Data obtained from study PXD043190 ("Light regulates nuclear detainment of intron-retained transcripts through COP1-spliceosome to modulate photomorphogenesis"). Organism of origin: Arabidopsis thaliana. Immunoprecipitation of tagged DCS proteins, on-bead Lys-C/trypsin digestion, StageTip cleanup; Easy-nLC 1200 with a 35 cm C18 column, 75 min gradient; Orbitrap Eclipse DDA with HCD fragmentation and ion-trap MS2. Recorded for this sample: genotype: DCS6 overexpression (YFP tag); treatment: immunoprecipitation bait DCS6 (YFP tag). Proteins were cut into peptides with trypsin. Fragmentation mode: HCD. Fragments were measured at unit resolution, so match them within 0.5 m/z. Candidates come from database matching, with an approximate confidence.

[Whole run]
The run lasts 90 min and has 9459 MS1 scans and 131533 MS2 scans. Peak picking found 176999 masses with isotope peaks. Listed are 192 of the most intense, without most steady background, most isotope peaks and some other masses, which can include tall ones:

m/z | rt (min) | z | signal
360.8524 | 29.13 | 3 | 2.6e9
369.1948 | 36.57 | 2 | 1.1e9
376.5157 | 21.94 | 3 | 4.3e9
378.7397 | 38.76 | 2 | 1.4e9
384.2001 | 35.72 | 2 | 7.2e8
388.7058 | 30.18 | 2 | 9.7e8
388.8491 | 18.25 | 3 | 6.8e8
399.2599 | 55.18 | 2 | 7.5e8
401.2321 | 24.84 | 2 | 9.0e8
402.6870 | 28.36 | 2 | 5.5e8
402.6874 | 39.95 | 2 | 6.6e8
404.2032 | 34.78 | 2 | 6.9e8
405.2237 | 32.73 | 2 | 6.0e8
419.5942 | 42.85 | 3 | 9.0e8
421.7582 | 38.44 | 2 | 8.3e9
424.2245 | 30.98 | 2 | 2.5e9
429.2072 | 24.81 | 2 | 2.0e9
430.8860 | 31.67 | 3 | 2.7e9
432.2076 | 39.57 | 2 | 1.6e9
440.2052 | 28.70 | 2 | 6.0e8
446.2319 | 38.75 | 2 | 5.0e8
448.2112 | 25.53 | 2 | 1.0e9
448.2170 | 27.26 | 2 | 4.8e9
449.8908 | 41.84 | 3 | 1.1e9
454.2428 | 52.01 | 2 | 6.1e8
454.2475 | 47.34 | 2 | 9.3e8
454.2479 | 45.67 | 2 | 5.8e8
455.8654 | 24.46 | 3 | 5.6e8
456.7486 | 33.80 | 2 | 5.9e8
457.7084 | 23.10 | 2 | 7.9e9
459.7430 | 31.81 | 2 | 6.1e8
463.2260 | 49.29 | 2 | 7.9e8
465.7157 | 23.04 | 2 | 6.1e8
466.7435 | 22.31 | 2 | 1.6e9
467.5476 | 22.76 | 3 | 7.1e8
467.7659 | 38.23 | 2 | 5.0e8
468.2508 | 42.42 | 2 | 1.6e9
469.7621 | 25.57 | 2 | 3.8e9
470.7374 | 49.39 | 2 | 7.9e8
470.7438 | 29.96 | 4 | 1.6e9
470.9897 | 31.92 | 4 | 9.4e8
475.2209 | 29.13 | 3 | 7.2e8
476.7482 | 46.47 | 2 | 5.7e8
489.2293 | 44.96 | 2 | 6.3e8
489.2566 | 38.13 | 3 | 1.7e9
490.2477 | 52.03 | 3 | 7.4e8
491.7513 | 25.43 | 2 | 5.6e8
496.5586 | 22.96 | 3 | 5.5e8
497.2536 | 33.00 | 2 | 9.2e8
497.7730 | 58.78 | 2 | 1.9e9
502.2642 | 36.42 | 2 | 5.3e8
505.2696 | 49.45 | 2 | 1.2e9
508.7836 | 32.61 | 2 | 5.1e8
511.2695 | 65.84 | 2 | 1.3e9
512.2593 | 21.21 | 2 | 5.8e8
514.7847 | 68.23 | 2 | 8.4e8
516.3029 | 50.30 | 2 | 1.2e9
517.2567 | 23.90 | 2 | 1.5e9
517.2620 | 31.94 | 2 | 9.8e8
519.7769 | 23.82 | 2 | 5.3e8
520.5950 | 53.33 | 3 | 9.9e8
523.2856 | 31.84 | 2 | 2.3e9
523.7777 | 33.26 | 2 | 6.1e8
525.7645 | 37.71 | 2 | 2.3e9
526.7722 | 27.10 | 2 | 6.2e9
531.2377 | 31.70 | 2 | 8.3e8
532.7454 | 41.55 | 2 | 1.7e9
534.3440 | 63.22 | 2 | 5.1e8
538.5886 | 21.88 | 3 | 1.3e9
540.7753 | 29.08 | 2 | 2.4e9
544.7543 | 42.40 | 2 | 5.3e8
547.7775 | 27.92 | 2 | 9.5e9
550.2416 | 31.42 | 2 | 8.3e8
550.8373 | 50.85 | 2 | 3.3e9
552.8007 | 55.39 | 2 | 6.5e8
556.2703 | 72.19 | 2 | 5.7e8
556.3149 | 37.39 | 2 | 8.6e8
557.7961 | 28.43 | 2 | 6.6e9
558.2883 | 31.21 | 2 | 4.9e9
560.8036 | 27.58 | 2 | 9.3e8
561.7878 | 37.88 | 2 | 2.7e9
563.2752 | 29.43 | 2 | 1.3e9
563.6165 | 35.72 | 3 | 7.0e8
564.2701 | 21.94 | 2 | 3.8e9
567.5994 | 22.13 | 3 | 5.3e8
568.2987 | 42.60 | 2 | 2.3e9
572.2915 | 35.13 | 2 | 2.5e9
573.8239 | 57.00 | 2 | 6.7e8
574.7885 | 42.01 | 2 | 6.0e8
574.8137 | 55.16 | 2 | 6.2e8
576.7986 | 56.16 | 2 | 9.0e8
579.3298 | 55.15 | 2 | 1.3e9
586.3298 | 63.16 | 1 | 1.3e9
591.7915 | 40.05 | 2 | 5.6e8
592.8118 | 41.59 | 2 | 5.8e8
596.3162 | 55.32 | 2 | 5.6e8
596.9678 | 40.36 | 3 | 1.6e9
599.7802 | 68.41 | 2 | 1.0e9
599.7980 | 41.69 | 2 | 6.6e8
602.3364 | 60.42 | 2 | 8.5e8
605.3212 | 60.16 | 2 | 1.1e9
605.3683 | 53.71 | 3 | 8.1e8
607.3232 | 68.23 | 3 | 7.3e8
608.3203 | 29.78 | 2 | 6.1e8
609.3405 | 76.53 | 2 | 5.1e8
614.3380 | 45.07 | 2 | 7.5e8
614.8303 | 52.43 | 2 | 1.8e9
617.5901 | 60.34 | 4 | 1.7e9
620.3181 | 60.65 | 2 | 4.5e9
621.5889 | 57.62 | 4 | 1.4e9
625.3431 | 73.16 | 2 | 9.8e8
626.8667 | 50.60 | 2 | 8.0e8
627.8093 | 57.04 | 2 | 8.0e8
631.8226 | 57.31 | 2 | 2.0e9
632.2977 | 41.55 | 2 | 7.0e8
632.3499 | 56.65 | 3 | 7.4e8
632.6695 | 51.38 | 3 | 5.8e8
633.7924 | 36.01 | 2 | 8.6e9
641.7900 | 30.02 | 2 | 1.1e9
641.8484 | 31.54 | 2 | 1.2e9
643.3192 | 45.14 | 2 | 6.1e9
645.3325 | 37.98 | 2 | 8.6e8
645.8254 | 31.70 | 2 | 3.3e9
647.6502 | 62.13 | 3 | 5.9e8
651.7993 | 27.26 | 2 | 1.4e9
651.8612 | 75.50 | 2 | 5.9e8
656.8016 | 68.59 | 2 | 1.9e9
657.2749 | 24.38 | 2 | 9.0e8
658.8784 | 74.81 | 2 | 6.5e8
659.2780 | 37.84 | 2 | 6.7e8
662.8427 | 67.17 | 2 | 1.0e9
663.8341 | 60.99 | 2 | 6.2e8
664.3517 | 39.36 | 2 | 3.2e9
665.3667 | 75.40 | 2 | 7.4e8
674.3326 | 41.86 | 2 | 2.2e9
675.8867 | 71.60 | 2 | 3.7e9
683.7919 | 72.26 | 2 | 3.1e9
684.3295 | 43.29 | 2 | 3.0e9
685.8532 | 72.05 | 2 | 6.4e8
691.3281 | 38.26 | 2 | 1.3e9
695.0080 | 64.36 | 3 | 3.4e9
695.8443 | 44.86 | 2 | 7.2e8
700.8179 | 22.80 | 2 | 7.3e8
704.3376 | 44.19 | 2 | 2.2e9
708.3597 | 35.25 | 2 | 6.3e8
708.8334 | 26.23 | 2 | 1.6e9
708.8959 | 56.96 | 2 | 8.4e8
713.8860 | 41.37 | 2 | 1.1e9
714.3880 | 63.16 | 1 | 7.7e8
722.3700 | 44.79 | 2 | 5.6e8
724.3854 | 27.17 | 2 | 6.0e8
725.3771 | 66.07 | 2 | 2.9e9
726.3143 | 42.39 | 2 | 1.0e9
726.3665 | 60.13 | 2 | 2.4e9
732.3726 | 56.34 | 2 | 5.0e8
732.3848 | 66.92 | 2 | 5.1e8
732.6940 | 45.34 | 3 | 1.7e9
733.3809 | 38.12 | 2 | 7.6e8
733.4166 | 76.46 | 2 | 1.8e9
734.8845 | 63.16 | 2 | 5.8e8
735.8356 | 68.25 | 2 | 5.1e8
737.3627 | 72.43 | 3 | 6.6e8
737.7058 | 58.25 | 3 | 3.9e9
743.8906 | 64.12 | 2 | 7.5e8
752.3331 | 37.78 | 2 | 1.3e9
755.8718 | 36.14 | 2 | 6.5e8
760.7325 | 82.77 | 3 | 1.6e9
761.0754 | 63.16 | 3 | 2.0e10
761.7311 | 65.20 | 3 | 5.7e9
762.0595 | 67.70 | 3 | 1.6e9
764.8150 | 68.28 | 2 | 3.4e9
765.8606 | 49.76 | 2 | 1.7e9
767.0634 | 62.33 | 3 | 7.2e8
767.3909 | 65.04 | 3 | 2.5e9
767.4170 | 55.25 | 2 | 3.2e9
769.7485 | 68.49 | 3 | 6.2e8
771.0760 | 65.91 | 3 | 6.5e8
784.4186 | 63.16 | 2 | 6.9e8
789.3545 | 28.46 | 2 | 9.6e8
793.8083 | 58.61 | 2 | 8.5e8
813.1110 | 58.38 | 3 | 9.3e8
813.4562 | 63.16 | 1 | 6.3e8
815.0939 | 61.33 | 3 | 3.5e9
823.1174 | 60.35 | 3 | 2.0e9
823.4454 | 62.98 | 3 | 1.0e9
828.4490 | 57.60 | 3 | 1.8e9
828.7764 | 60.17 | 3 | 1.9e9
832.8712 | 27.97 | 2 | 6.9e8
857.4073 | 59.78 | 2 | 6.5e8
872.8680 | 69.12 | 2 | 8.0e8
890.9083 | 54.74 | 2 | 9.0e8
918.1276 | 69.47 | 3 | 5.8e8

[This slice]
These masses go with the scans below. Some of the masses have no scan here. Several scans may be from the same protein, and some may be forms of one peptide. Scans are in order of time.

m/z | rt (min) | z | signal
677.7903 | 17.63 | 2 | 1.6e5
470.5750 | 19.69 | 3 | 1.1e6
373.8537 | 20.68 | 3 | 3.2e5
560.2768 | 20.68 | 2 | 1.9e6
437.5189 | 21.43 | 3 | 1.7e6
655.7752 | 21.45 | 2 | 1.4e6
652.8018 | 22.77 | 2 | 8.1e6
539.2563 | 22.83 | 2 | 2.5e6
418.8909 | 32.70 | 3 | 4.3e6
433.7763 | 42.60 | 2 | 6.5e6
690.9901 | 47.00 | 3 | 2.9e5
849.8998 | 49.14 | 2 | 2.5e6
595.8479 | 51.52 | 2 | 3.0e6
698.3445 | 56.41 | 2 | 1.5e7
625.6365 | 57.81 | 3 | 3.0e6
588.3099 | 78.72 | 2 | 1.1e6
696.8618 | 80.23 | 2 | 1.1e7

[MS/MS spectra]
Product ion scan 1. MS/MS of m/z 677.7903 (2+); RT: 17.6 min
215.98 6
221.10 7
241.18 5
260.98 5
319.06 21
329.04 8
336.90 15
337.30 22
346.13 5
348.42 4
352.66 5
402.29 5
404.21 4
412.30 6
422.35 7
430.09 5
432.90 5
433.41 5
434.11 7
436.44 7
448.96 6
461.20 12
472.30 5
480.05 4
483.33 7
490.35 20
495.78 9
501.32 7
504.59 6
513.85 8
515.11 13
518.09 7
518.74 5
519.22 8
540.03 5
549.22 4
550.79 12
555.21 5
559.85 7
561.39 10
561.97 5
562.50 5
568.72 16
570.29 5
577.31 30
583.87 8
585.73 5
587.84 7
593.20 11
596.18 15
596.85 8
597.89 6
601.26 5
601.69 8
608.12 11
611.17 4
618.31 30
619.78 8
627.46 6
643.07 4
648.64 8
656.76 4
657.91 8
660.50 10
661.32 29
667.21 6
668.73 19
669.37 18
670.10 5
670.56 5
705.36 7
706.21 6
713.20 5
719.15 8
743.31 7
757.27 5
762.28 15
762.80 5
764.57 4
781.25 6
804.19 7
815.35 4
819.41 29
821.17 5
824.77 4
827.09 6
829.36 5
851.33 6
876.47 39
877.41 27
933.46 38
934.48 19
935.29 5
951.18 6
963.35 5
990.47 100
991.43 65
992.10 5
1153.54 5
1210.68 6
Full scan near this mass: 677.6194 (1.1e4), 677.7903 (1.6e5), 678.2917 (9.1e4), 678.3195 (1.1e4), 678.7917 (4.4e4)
Assignment: GSGYGGGGGSGAGSGNR
Probability correct: 0.99
Protein: RNA-binding protein CP29B, chloroplastic (CP29B, Q9ZUU4)
Peak annotations:
346.13,y3
490.35,y5
561.39,y6
618.31,y7
705.36,y8
762.28,y9
819.41,y10
876.47,y11
933.46,y12
990.47,y13
495.78,y13^2
1153.54,y14
577.31,y14^2
422.35,b5
593.20,b8
472.30,y5-H2O
601.26,y7-NH3
404.21,b5-H2O
461.20,b6-H2O
519.22,b7-NH3
668.73,precursor-H2O^2
877.41,y11 iso1
934.48,y12 iso1
991.43,y13 iso1

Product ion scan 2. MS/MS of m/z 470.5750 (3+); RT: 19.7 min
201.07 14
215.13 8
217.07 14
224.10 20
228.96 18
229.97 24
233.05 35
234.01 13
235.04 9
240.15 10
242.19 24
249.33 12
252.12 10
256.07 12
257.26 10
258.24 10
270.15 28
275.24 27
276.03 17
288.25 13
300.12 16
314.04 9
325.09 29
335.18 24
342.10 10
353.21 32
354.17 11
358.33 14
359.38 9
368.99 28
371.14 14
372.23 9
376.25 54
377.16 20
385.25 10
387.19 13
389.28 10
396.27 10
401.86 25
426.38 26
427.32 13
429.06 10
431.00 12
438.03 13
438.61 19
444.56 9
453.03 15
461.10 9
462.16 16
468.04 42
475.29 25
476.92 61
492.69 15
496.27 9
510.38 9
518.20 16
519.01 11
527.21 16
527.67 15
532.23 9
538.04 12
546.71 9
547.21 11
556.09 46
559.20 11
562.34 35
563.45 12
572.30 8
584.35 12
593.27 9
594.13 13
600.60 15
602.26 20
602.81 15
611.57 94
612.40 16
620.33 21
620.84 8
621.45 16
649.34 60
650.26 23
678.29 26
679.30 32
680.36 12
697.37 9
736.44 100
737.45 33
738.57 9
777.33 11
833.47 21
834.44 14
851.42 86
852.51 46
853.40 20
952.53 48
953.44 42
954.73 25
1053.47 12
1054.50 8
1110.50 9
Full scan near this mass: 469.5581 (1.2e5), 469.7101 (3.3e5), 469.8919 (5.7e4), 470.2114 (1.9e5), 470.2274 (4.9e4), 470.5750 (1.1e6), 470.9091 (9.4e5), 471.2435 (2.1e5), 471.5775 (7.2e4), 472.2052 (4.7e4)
Assignment: AVEGTTDSSSVTKK
Probability correct: 0.99
Protein: Kinesin-like protein KIN-14A (KIN14A, Q9LX99)
Peak annotations:
275.24,y2
376.25,y3
475.29,y4
562.34,y5
649.34,y6
736.44,y7
368.99,y7^2
851.42,y8
426.38,y8^2
952.53,y9
476.92,y9^2
1053.47,y10
527.21,y10^2
1110.50,y11
556.09,y11^2
620.33,y12^2
300.12,b3
468.04,b10^2 or y9-H2O^2
559.20,b6 or b12-H2O^2
377.16,y3 iso1
563.45,y5 iso1
650.26,y6 iso1
737.45,y7 iso1
852.51,y8 iso1
1054.50,y10 iso1

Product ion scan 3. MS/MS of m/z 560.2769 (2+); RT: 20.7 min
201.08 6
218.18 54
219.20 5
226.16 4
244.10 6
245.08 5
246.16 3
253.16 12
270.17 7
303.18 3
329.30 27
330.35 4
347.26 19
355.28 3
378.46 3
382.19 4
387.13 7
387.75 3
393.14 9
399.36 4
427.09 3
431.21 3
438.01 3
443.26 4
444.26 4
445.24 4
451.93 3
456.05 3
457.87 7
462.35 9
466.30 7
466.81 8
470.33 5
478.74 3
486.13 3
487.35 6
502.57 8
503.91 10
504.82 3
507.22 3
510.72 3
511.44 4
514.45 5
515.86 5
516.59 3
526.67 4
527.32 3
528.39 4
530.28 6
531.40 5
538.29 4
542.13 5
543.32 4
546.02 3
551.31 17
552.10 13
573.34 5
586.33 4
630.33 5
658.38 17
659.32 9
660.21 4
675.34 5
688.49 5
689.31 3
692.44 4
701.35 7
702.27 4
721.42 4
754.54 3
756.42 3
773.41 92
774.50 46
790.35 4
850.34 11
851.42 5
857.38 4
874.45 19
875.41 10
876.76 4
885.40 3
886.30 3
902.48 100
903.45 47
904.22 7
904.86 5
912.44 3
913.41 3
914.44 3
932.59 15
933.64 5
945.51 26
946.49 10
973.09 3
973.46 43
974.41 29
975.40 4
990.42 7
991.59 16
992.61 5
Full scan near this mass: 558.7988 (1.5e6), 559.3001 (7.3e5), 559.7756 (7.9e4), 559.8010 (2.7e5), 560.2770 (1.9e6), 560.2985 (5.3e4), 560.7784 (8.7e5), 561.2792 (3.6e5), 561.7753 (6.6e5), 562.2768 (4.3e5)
Assignment: LREMQDEAK
Probability correct: 0.99
Protein: Kinesin-like protein KIN-14A (KIN14A, Q9LX99)
Peak annotations:
218.18,y2
347.26,y3
462.35,y4
721.42,y6
850.34,y7
503.91,y8^2
270.17,b2
399.36,b3
530.28,b4
658.38,b5
773.41,b6
902.48,b7
973.46,b8
329.30,y3-H2O
445.24,y4-NH3
573.34,y5-NH3
253.16,b2-NH3
382.19,b3-NH3
756.42,b6-NH3
885.40,b7-NH3
874.45,a7
945.51,a8
551.31,precursor-H2O^2
659.32,b5 iso1
774.50,b6 iso1
851.42,y7 iso1
903.45,b7 iso1
974.41,b8 iso1

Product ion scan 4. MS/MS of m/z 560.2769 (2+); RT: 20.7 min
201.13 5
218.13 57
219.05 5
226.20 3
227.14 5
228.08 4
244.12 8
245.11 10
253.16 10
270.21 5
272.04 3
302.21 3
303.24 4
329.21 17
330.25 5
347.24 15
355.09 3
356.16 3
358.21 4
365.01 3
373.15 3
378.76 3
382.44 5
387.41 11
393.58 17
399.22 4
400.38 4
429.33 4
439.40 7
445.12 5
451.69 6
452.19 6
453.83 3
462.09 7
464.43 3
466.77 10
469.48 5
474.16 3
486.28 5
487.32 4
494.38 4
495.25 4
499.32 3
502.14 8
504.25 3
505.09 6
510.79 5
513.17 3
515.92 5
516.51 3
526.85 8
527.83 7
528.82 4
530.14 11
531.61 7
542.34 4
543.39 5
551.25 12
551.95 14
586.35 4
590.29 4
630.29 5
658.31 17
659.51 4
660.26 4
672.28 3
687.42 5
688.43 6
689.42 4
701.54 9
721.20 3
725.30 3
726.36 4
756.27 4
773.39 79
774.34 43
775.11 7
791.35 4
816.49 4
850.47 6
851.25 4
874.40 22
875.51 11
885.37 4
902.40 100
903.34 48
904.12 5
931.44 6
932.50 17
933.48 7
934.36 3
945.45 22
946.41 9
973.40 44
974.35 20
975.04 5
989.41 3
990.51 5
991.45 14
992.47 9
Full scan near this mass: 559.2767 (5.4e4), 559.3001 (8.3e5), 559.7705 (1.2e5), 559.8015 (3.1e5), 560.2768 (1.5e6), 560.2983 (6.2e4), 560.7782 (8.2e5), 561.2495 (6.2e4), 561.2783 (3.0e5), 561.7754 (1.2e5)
The same precursor as scan 3 and at about the same time. Shared peaks include scan 3's b4, b5, b6, b7, b8, y2, y3 and y6.
Assignment: LREMQDEAK
Probability correct: 0.99
Protein: Kinesin-like protein KIN-14A (KIN14A, Q9LX99)
Peak annotations:
218.13,y2
347.24,y3
590.29,y5
721.20,y6
270.21,b2
399.22,b3
530.14,b4
658.31,b5
773.39,b6
387.41,b6^2
902.40,b7
973.40,b8
201.13,y2-NH3
329.21,y3-H2O
445.12,y4-NH3
989.41,y8-NH3
253.16,b2-NH3
756.27,b6-NH3
885.37,b7-NH3
874.40,a7
945.45,a8
551.25,precursor-H2O^2
774.34,b6 iso1
903.34,b7 iso1
974.35,b8 iso1

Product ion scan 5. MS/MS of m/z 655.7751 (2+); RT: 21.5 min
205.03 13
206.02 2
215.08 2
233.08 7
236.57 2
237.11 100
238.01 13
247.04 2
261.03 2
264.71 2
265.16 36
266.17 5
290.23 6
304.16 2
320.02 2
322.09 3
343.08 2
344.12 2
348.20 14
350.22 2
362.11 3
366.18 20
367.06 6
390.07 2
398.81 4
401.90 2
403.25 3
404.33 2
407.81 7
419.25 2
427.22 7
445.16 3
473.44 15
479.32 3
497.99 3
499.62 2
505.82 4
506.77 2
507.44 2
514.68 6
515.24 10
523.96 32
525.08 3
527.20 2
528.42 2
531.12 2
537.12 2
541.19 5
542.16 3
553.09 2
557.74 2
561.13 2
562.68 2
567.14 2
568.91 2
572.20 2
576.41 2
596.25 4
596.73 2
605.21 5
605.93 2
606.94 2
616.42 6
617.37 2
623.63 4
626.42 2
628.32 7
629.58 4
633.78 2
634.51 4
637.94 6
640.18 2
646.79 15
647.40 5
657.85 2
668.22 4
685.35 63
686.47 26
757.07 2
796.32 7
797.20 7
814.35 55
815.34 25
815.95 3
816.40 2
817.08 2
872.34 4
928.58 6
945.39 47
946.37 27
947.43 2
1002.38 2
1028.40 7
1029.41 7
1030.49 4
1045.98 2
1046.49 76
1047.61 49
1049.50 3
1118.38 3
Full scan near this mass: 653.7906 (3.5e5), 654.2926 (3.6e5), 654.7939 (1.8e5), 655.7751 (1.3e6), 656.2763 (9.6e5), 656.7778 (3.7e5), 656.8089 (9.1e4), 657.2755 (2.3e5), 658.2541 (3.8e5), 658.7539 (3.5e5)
Assignment: TYTMEGSNHDR
Probability correct: 0.99
Protein: Kinesin-like protein KIN-14A (KIN14A, Q9LX99)
Peak annotations:
290.23,y2
427.22,y3
541.19,y4
628.32,y5
685.35,y6
814.35,y7
945.39,y8
473.44,y8^2
1046.49,y9
523.96,y9^2
265.16,b2
366.18,b3
796.32,y7-H2O
1028.40,y9-H2O
1029.41,y9-NH3
348.20,b3-H2O
479.32,b4-H2O
1118.38,b10-H2O
237.11,a2
646.79,precursor-H2O^2
367.06,b3 iso1
686.47,y6 iso1
815.34,y7 iso1
946.37,y8 iso1
1030.49,y9-NH3 iso1
1047.61,y9 iso1

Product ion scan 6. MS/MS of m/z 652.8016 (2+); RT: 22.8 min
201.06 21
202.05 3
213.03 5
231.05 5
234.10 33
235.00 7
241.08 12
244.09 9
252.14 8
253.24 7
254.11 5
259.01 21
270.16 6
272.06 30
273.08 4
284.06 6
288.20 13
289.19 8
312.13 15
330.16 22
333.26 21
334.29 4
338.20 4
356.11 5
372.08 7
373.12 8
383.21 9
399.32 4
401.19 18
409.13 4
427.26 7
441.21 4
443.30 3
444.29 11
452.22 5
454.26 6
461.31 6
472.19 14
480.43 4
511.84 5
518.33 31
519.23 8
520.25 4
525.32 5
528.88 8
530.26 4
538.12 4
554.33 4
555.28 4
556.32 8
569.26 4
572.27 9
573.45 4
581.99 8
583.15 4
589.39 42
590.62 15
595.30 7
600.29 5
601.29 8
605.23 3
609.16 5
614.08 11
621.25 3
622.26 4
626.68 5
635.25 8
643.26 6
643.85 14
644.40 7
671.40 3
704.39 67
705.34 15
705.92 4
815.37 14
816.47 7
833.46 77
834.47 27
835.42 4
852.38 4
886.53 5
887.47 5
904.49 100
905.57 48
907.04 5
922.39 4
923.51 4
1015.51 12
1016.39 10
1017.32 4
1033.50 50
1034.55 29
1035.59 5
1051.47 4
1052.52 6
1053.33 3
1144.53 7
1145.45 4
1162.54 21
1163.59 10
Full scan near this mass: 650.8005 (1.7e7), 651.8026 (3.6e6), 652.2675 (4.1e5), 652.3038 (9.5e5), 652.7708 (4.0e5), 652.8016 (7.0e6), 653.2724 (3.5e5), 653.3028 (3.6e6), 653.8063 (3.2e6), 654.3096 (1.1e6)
Assignment: AAEEAEDAGQVSK
Probability correct: 0.99
Protein: Kinesin-like protein KIN-14A (KIN14A, Q9LX99)
Peak annotations:
234.10,y2
333.26,y3
461.31,y4
518.33,y5
589.39,y6
704.39,y7
833.46,y8
904.49,y9
1033.50,y10
1162.54,y11
272.06,b3
401.19,b4
472.19,b5
601.29,b6
443.30,y4-H2O
815.37,y8-H2O
886.53,y9-H2O
1015.51,y10-H2O
1144.53,y11-H2O
383.21,b4-H2O
454.26,b5-H2O
244.09,a3
373.12,a4
444.29,y4-NH3 or a5
643.85,precursor-H2O^2
519.23,y5 iso1
705.34,y7 iso1
834.47,y8 iso1
905.57,y9 iso1
1034.55,y10 iso1
1163.59,y11 iso1

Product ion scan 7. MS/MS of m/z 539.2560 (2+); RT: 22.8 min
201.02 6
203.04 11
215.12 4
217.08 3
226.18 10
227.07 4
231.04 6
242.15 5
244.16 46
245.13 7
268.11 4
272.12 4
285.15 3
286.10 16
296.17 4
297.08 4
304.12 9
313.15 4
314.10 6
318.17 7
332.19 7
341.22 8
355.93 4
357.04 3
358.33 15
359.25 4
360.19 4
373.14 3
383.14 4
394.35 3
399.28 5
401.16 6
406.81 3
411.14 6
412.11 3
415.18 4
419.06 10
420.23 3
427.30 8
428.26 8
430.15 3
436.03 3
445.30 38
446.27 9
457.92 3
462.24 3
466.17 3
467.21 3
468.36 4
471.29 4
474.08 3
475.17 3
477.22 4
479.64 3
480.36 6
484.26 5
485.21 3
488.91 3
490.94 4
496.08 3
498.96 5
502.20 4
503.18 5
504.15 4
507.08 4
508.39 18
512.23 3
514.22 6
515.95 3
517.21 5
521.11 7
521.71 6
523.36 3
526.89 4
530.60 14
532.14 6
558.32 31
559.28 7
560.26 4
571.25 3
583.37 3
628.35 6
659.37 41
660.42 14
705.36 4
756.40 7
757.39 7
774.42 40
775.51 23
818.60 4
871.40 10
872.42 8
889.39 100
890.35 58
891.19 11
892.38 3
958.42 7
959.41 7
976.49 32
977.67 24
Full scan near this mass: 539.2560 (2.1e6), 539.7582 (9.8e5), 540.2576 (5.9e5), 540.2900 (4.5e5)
Assignment: TSDDTLSNPK
Probability correct: 0.99
Protein: Kinesin-like protein KIN-14A (KIN14A, Q9LX99) (or a close relative)
Peak annotations:
244.16,y2
358.33,y3
445.30,y4
558.32,y5
659.37,y6
774.42,y7
889.39,y8
976.49,y9
304.12,b3
419.06,b4
226.18,y2-H2O
341.22,y3-NH3
427.30,y4-H2O
428.26,y4-NH3
756.40,y7-H2O
757.39,y7-NH3
871.40,y8-H2O
958.42,y9-H2O
286.10,b3-H2O
401.16,b4-H2O
502.20,b5-H2O
359.25,y3 iso1
420.23,b4 iso1
446.27,y4 iso1
559.28,y5 iso1
660.42,y6 iso1
775.51,y7 iso1
890.35,y8 iso1
977.67,y9 iso1

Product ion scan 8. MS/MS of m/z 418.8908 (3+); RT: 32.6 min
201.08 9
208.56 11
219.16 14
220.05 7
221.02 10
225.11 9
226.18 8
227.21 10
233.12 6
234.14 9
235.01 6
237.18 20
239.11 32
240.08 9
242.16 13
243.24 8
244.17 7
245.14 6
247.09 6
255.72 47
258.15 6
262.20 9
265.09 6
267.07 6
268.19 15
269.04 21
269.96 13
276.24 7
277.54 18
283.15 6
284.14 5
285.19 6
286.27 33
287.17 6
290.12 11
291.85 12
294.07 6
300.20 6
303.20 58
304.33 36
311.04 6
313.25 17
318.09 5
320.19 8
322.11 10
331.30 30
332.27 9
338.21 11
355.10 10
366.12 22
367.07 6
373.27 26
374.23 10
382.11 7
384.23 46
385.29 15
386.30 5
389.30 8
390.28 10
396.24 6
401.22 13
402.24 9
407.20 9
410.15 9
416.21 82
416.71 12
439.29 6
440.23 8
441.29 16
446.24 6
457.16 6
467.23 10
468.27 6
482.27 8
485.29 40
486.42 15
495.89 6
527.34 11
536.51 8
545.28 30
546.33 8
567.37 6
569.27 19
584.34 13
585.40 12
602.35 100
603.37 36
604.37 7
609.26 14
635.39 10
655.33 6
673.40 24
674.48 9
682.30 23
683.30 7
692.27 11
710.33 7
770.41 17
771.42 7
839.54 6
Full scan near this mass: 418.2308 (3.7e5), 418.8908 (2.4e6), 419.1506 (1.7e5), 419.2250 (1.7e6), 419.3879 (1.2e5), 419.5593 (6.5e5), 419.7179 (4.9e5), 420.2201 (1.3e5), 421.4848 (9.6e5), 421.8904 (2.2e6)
Assignment: FVHTPAGELQR
Probability correct: 0.99
Protein: Kinesin-like protein KIN-14A (KIN14A, Q9LX99) (or a close relative)
Peak annotations:
303.20,y2
416.21,y3
545.28,y4
602.35,y5
673.40,y6
770.41,y7
247.09,b2
384.23,b3
485.29,b4
291.85,b5^2
710.33,b7
839.54,b8
285.19,y2-H2O
527.34,y4-H2O
467.23,b4-H2O
635.39,b6-H2O
219.16,a2
385.29,b3 iso1
486.42,b4 iso1
546.33,y4 iso1
603.37,y5 iso1
674.48,y6 iso1
771.42,y7 iso1

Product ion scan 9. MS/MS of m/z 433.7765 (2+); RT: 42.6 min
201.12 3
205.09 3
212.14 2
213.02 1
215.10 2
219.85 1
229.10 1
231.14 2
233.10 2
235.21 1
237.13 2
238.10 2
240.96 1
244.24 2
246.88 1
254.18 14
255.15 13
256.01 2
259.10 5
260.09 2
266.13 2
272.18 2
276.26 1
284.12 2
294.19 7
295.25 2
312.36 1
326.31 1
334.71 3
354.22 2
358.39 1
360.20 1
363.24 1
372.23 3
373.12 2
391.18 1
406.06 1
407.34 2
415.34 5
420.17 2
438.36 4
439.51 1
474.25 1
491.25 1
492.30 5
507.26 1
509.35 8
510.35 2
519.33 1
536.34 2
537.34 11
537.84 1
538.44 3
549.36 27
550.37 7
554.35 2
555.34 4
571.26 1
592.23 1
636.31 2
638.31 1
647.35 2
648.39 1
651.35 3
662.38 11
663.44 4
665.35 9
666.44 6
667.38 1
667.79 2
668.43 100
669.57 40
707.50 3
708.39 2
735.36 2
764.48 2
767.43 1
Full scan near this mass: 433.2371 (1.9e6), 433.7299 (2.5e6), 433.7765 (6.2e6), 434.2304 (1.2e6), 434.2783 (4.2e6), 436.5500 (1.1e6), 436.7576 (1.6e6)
Assignment: VVPRPSVL
Probability correct: 0.99
Protein: Kinesin-like protein KIN-14A (KIN14A, Q9LX99) (or a close relative)
Peak annotations:
231.14,y2
415.34,y4
668.43,y6
334.71,y6^2
549.36,b5
651.35,y6-NH3
707.50,a7
550.37,b5 iso1
669.57,y6 iso1

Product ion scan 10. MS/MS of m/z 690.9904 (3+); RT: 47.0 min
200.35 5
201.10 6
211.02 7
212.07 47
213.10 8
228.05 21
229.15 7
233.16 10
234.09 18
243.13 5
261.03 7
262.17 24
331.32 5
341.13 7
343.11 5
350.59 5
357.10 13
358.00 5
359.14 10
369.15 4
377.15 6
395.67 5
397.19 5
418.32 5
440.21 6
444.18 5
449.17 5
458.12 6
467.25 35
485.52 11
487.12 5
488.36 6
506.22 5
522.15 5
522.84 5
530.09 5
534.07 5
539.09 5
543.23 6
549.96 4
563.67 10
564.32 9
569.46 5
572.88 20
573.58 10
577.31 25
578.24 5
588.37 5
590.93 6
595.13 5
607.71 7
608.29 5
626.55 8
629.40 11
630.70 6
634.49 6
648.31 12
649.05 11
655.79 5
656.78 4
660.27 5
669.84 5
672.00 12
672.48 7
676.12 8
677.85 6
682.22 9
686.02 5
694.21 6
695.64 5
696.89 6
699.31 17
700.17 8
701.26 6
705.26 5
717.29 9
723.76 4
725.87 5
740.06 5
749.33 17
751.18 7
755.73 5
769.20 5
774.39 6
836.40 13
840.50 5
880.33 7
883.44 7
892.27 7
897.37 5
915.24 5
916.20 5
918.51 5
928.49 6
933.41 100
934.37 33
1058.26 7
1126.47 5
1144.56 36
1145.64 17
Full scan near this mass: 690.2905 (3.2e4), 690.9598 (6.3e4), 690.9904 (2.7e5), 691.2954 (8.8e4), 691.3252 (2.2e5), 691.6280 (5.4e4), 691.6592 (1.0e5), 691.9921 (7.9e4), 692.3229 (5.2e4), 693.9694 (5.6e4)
Assignment: NLEEGSSPIPNPSTAAEDSR
Probability correct: 0.99
Protein: Kinesin-like protein KIN-14A (KIN14A, Q9LX99)
Peak annotations:
262.17,y2
377.15,y3
506.22,y4
577.31,y5
648.31,y6
749.33,y7
836.40,y8
933.41,y9
467.25,y9^2
1144.56,y11
572.88,y11^2
629.40,y12^2
677.85,y13^2
228.05,b2
357.10,b3
543.23,b5
717.29,b7
699.31,b7-H2O
359.14,y3-H2O or b7^2
578.24,y5 iso1
700.17,b7-H2O iso1
934.37,y9 iso1
1145.64,y11 iso1

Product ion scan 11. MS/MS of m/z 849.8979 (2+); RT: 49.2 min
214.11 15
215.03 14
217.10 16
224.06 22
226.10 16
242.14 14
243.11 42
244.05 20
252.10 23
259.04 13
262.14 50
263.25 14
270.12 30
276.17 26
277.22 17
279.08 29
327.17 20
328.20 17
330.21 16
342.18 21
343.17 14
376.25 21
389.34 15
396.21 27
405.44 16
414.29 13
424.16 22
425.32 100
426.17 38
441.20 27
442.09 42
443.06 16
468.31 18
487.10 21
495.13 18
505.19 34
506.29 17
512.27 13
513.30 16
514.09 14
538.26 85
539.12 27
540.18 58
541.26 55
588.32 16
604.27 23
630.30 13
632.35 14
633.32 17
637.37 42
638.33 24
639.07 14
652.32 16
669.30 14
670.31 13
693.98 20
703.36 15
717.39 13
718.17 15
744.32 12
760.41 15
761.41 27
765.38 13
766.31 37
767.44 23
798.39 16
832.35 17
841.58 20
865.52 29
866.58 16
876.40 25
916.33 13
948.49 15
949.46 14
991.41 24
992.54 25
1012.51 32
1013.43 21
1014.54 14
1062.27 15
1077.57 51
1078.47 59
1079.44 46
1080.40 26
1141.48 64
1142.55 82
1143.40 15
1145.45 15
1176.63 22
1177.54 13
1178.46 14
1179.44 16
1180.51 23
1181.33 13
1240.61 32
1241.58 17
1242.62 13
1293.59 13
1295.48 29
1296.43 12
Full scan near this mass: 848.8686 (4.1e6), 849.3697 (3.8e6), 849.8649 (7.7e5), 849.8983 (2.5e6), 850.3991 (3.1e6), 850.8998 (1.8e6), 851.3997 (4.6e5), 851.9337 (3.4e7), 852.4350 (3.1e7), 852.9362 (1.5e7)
Assignment: ESAGNVEM[Oxidation]VEVIYDK
Probability correct: 0.99
Protein: RNA-binding protein CP29B, chloroplastic (CP29B, Q9ZUU4) (or a close relative)
Peak annotations:
262.14,y2
425.32,y3
538.26,y4
637.37,y5
766.31,y6
865.52,y7
1012.51,y8
1141.48,y9
1240.61,y10
217.10,b2
270.12,b3-H2O
327.17,b4-H2O
441.20,b5-H2O
442.09,b5-NH3
540.18,b6-H2O
669.30,b7-H2O
916.33,b9-NH3
426.17,y3 iso1
443.06,b5-NH3 iso1
539.12,y4 iso1
767.44,y6 iso1
866.58,y7 iso1
1013.43,y8 iso1
1241.58,y10 iso1

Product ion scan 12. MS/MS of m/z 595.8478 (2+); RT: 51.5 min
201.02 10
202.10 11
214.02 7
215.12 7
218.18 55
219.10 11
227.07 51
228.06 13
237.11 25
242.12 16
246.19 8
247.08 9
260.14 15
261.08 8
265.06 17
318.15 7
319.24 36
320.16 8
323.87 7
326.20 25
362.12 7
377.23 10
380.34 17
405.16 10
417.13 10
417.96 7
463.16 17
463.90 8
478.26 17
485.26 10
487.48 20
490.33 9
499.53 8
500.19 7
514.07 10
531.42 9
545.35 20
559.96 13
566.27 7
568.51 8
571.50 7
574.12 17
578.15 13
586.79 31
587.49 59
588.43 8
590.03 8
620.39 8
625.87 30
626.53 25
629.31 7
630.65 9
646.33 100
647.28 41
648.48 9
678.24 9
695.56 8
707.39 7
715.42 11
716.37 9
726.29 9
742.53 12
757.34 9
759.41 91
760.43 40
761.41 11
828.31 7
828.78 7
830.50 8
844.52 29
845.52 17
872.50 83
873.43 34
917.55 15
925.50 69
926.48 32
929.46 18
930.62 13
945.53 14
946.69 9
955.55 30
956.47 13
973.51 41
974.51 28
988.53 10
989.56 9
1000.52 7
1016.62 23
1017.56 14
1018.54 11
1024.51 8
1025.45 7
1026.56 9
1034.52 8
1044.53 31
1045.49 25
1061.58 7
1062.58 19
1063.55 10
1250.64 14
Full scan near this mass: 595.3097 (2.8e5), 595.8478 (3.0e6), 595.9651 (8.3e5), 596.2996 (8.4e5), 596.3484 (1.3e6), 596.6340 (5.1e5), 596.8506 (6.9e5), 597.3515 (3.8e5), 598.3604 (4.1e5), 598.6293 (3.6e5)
Assignment: RLFNDLLTAK
Probability correct: 0.99
Protein: Kinesin-like protein KIN-14A (KIN14A, Q9LX99)
Peak annotations:
218.18,y2
319.24,y3
545.35,y5
1034.52,y9
417.13,b3
531.42,b4
646.33,b5
759.41,b6
872.50,b7
973.51,b8
1044.53,b9
629.31,b5-NH3
955.55,b8-H2O
1026.56,b9-H2O
242.12,a2
844.52,a7
945.53,a8
1016.62,y9-H2O or a9
586.79,precursor-H2O^2
647.28,b5 iso1
760.43,b6 iso1
873.43,b7 iso1
974.51,b8 iso1
1045.49,b9 iso1

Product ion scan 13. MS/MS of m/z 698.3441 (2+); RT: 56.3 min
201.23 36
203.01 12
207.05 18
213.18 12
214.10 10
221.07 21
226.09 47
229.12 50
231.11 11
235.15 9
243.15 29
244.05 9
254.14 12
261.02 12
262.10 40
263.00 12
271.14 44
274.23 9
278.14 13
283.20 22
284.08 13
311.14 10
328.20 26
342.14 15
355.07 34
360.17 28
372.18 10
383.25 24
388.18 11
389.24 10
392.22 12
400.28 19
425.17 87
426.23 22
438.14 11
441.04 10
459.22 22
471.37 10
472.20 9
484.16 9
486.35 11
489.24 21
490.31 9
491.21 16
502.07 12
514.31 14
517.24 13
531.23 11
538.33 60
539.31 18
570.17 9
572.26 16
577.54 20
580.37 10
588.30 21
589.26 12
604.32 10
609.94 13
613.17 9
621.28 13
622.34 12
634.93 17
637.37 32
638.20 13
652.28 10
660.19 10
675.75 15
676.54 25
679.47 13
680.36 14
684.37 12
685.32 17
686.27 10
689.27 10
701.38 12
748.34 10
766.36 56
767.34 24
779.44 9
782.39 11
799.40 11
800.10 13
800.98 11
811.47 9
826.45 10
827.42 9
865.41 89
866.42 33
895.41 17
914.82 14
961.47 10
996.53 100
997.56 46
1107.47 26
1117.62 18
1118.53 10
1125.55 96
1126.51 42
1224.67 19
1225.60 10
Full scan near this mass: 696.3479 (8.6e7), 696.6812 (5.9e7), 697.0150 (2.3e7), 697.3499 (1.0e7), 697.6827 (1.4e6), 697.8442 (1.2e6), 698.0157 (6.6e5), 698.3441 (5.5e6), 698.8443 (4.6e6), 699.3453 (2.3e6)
Relative to scan 11, this peptide measures about 303.11 Da lighter. Shared peaks include scan 11's y2, y3, y4, y5, y6 and y7.
Assignment: GNVEMVEVIYDK
Probability correct: 0.99
Protein: RNA-binding protein CP29B, chloroplastic (CP29B, Q9ZUU4) (or a close relative)
Peak annotations:
262.10,y2
425.17,y3
538.33,y4
637.37,y5
766.36,y6
865.41,y7
996.53,y8
1125.55,y9
1224.67,y10
271.14,b3
400.28,b4
531.23,b5
748.34,y6-H2O
254.14,b3-NH3
383.25,b4-NH3
243.15,a3
372.18,a4
689.27,precursor-H2O^2
426.23,y3 iso1
539.31,y4 iso1
638.20,y5 iso1
767.34,y6 iso1
866.42,y7 iso1
997.56,y8 iso1
1126.51,y9 iso1
1225.60,y10 iso1

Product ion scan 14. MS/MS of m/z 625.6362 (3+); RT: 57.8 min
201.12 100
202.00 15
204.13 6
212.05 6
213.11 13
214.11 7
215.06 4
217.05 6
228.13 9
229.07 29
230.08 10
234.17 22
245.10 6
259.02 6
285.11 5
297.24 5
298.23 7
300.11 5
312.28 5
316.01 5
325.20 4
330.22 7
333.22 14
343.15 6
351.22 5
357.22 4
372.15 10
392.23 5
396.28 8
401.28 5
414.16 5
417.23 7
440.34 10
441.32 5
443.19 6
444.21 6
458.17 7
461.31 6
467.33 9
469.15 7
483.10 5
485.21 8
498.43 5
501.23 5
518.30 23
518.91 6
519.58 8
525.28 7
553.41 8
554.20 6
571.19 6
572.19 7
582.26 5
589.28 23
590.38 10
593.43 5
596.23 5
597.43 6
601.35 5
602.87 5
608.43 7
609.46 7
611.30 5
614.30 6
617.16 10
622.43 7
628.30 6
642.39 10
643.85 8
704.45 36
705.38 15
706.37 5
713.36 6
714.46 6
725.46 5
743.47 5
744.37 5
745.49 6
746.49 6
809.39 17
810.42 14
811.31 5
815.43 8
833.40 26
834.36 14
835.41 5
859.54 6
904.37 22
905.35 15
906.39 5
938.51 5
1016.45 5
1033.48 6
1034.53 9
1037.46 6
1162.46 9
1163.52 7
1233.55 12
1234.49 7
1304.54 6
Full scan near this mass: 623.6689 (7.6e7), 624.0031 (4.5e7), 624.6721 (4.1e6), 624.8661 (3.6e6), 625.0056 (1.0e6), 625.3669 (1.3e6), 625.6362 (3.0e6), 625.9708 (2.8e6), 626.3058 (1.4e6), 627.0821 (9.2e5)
Against scan 6, this peptide measures about 570.30 Da heavier. The peaks in common include scan 6's y4, y5, y6, y7, y8, y9, y10 and y11.
Assignment: DIAGTLAAEEAEDAGQVSK
Probability correct: 0.99
Protein: Kinesin-like protein KIN-14A (KIN14A, Q9LX99)
Peak annotations:
234.17,y2
333.22,y3
461.31,y4
518.30,y5
589.28,y6
704.45,y7
833.40,y8
904.37,y9
1033.48,y10
1162.46,y11
1233.55,y12
617.16,y12^2
1304.54,y13
229.07,b2
300.11,b3
357.22,b4
458.17,b5
642.39,b7
713.36,b8
501.23,y5-NH3
201.12,a2
590.38,y6 iso1
705.38,y7 iso1
834.36,y8 iso1
905.35,y9 iso1
1163.52,y11 iso1
1234.49,y12 iso1

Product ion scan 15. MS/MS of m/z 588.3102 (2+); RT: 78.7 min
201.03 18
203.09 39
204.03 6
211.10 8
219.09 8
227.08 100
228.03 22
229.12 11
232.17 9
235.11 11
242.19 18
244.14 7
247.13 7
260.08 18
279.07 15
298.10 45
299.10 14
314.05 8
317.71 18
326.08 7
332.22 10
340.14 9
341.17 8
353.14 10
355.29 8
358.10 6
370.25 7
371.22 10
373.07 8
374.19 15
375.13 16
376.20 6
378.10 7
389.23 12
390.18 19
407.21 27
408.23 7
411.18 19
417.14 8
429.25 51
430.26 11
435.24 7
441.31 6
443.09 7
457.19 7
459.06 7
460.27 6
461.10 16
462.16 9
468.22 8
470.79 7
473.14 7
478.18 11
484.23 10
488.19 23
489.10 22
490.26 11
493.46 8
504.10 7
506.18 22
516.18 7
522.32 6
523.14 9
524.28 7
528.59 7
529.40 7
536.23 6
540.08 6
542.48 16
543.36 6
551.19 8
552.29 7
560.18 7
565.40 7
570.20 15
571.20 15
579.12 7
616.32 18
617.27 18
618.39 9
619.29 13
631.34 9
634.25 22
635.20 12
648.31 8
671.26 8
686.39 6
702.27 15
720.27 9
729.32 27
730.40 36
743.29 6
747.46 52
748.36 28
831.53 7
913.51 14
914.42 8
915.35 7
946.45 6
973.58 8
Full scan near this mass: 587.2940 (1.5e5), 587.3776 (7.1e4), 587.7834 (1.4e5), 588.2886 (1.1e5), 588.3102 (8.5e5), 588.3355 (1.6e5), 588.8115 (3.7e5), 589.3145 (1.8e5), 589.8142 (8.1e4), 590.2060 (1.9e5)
Assignment: QMFVQLPEAL
Probability correct: 0.99
Protein: Kinesin-like protein KIN-14A (KIN14A, Q9LX99)
Peak annotations:
203.09,y2
332.22,y3
429.25,y4
260.08,b2
407.21,b3
506.18,b4
634.25,b5
747.46,b6
973.58,b8
411.18,y4-H2O
389.23,b3-H2O
390.18,b3-NH3
488.19,b4-H2O
616.32,b5-H2O
617.27,b5-NH3
729.32,b6-H2O
730.40,b6-NH3
232.17,a2
478.18,a4
408.23,b3 iso1
430.26,y4 iso1
618.39,b5-NH3 iso1
748.36,b6 iso1

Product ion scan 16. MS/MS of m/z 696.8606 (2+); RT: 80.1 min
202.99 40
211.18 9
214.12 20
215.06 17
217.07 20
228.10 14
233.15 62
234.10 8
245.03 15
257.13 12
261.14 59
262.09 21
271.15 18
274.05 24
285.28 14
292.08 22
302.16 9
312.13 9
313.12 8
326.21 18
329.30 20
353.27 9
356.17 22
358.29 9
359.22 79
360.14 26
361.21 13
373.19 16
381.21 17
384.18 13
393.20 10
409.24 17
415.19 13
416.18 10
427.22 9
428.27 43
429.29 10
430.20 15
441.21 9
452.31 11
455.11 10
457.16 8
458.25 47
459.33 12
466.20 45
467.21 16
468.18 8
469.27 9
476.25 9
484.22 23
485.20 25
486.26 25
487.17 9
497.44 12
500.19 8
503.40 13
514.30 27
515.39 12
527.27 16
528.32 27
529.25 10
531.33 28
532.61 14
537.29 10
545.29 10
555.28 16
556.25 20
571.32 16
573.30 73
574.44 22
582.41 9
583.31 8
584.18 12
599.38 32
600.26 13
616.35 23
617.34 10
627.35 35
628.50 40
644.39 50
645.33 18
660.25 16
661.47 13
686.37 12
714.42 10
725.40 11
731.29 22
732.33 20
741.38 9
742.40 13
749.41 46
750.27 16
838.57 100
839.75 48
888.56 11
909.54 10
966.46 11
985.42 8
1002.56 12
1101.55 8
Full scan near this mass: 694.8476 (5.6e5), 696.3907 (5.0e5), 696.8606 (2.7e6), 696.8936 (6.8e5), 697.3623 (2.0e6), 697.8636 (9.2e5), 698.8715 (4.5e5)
Assignment: LFVGNLPFNVDSA
Probability correct: 0.99
Protein: RNA-binding protein CP29B, chloroplastic (CP29B, Q9ZUU4)
Peak annotations:
292.08,y3
749.41,y7
261.14,b2
531.33,b5
644.39,b6
741.38,b7
888.56,b8
1002.56,b9
1101.55,b10
373.19,y4-H2O
514.30,b5-NH3
627.35,b6-NH3
233.15,a2
515.39,b5-NH3 iso1
645.33,b6 iso1
750.27,y7 iso1

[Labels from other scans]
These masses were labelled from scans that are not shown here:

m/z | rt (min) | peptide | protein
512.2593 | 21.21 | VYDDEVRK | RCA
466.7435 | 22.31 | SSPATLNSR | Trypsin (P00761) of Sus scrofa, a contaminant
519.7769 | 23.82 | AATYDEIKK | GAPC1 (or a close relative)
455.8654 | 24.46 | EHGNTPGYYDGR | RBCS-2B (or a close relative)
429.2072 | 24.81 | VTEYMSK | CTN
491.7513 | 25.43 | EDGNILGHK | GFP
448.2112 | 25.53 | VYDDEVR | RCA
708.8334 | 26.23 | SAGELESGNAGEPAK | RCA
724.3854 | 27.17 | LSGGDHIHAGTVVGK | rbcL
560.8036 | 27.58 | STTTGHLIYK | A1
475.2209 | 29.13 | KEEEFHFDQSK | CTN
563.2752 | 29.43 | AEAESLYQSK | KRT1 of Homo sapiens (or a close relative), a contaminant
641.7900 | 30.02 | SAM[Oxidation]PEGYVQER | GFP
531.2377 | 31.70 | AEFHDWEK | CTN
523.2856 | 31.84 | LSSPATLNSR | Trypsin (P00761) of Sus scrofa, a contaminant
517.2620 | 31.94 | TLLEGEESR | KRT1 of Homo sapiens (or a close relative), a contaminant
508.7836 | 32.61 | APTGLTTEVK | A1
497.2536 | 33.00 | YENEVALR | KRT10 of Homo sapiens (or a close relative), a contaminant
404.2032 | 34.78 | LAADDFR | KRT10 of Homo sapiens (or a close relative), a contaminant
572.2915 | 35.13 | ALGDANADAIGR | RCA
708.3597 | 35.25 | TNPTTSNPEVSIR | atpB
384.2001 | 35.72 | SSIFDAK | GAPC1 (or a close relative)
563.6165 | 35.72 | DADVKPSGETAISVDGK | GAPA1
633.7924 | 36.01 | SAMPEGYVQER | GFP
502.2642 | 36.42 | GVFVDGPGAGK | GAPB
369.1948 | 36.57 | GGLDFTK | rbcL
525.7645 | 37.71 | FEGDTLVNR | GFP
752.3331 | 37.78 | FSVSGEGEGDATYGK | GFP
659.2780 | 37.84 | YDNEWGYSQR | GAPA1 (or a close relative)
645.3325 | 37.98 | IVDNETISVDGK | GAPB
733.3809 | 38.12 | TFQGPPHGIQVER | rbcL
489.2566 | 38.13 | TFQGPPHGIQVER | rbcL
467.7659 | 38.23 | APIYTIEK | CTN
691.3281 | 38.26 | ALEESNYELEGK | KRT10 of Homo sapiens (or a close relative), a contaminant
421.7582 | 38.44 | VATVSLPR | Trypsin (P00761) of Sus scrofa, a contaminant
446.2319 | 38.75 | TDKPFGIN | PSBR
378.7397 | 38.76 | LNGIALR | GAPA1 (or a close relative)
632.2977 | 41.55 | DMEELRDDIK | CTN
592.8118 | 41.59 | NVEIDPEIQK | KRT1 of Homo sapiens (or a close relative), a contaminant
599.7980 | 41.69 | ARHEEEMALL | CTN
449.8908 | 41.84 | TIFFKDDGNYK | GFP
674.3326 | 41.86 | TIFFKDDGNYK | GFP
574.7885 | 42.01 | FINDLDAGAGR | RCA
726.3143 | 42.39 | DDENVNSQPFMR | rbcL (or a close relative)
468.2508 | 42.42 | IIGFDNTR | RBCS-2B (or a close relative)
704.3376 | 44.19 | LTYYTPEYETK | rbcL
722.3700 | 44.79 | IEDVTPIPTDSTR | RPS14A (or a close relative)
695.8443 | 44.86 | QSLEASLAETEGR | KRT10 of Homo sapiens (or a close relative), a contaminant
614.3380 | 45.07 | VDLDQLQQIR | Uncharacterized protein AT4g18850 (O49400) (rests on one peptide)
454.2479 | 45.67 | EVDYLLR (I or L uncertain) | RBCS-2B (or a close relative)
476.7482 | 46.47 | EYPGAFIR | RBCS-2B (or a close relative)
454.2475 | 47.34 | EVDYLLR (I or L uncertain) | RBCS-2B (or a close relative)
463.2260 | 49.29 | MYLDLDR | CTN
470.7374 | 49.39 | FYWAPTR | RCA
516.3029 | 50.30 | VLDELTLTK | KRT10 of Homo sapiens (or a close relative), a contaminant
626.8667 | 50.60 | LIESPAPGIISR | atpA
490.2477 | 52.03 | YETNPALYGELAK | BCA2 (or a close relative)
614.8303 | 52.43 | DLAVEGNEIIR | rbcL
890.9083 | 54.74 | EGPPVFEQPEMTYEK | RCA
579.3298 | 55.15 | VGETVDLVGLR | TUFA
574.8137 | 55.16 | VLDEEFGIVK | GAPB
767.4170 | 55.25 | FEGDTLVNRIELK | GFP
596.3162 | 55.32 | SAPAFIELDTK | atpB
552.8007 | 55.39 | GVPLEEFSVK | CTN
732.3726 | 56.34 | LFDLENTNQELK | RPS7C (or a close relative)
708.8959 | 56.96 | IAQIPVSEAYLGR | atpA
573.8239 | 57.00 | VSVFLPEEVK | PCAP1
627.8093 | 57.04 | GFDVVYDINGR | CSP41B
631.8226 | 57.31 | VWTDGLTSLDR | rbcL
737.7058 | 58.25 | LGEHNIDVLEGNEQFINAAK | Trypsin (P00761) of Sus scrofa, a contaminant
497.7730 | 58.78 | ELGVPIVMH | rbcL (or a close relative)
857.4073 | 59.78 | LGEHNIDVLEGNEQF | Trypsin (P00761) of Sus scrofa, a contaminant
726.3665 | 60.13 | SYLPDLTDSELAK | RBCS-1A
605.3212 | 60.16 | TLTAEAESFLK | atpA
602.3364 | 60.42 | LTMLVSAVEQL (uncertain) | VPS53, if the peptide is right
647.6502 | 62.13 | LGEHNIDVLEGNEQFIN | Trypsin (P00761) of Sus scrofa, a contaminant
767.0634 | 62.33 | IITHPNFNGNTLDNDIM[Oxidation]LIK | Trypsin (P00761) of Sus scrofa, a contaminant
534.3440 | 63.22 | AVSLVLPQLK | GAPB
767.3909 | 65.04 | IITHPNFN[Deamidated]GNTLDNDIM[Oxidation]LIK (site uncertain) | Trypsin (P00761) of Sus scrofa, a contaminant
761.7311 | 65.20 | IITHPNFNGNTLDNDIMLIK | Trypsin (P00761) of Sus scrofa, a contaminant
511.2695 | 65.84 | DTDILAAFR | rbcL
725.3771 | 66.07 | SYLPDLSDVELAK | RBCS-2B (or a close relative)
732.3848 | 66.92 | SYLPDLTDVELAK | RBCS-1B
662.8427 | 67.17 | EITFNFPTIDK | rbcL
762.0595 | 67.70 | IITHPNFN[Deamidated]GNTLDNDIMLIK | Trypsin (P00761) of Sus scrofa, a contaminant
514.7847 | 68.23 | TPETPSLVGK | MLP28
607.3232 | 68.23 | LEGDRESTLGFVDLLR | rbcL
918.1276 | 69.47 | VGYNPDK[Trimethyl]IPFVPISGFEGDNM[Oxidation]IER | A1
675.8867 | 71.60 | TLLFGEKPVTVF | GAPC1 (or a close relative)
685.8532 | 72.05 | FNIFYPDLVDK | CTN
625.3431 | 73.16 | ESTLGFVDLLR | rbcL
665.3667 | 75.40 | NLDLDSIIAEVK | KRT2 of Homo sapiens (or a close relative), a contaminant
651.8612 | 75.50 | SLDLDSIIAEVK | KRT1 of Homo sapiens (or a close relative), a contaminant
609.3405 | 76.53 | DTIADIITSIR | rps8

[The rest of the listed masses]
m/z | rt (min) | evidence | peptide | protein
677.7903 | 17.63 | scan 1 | GSGYGGGGGSGAGSGNR | CP29B
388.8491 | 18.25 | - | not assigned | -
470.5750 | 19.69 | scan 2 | AVEGTTDSSSVTKK | KIN14A
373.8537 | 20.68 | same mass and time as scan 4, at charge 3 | LREMQDEAK | KIN14A
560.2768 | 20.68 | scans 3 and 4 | LREMQDEAK | KIN14A
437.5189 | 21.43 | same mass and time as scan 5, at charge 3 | TYTMEGSNHDR | KIN14A
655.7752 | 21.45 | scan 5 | TYTMEGSNHDR | KIN14A
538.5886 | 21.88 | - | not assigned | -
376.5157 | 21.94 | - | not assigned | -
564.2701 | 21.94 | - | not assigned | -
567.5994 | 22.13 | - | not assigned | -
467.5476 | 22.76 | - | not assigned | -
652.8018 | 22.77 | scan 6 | AAEEAEDAGQVSK | KIN14A
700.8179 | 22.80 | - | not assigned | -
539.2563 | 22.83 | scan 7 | TSDDTLSNPK | KIN14A (or a close relative)
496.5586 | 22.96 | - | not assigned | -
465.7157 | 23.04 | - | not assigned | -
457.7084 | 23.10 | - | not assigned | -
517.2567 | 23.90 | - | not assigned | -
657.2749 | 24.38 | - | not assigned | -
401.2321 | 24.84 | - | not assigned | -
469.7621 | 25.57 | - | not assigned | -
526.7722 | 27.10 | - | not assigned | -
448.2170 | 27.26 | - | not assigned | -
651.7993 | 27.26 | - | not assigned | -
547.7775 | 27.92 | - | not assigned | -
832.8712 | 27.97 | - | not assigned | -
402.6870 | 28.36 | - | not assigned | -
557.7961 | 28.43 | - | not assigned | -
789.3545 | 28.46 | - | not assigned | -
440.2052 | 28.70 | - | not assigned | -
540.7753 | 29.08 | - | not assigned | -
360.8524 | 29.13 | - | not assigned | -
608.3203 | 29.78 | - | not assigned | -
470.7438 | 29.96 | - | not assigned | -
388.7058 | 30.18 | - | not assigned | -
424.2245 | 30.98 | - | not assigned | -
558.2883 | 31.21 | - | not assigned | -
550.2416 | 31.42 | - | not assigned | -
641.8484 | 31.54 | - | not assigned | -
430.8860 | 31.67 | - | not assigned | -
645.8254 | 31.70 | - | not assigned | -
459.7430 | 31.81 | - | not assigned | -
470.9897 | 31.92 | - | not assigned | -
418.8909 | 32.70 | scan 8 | FVHTPAGELQR | KIN14A (or a close relative)
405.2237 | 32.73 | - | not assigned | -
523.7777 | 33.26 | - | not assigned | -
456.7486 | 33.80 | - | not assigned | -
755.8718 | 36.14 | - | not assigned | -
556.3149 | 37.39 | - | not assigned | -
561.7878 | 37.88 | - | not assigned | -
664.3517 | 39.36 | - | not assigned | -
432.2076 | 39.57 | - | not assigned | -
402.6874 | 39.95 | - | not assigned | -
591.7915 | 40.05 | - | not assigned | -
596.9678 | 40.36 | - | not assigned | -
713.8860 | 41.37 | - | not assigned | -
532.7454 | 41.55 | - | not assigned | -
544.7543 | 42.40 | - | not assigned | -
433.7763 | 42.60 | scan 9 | VVPRPSVL | KIN14A (or a close relative)
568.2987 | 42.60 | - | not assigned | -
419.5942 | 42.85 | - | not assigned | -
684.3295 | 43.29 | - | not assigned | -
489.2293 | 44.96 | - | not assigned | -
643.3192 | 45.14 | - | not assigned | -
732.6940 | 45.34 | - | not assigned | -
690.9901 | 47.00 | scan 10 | NLEEGSSPIPNPSTAAEDSR | KIN14A
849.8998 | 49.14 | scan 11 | ESAGNVEM[Oxidation]VEVIYDK | CP29B (or a close relative)
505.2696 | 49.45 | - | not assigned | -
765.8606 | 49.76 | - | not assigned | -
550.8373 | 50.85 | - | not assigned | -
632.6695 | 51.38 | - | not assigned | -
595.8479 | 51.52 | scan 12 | RLFNDLLTAK | KIN14A
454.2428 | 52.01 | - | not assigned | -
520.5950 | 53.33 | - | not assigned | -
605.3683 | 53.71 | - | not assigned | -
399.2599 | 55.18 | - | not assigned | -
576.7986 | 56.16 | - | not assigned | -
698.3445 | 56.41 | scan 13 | GNVEMVEVIYDK | CP29B (or a close relative)
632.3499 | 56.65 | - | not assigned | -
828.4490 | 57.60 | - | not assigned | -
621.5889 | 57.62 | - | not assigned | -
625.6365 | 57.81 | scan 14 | DIAGTLAAEEAEDAGQVSK | KIN14A
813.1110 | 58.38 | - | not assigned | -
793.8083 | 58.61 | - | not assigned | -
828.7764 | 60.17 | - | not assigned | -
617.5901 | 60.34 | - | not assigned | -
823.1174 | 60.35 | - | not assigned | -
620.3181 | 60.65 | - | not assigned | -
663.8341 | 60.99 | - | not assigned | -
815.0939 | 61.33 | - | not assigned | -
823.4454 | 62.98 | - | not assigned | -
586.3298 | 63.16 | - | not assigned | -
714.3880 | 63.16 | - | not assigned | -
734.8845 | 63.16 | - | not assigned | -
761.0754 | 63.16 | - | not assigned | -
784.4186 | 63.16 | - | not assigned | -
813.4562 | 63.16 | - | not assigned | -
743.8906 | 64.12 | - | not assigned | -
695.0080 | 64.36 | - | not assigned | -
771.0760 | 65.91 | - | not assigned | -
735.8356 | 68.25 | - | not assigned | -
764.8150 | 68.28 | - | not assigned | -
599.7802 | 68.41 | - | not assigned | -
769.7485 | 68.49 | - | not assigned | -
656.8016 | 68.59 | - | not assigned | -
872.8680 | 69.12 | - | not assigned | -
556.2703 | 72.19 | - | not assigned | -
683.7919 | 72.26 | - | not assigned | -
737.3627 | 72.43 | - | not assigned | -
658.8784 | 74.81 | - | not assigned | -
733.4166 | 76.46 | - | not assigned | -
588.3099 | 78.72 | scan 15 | QMFVQLPEAL | KIN14A
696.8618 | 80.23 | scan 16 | LFVGNLPFNVDSA | CP29B
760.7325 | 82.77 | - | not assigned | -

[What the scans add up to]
- Scans 1, 11, 13 and 16: 4 peptides of RNA-binding protein CP29B, chloroplastic (CP29B, Q9ZUU4). These scans cover residues 93-105, 112-126 and 189-205 of its 289 residues. 2 of the peptides could also come from a close relative.
- Scans 2, 3, 4, 5, 6, 7, 8, 9, 10, 12, 14 and 15: 11 peptides of Kinesin-like protein KIN-14A (KIN14A, Q9LX99). These scans cover residues 131-140, 173-182, 230-240, 616-629, 893-901, 914-924, 999-1017, 1044-1063, 1209-1216 and 1226-1235 of its 1273 residues. 3 of the peptides could also come from a close relative.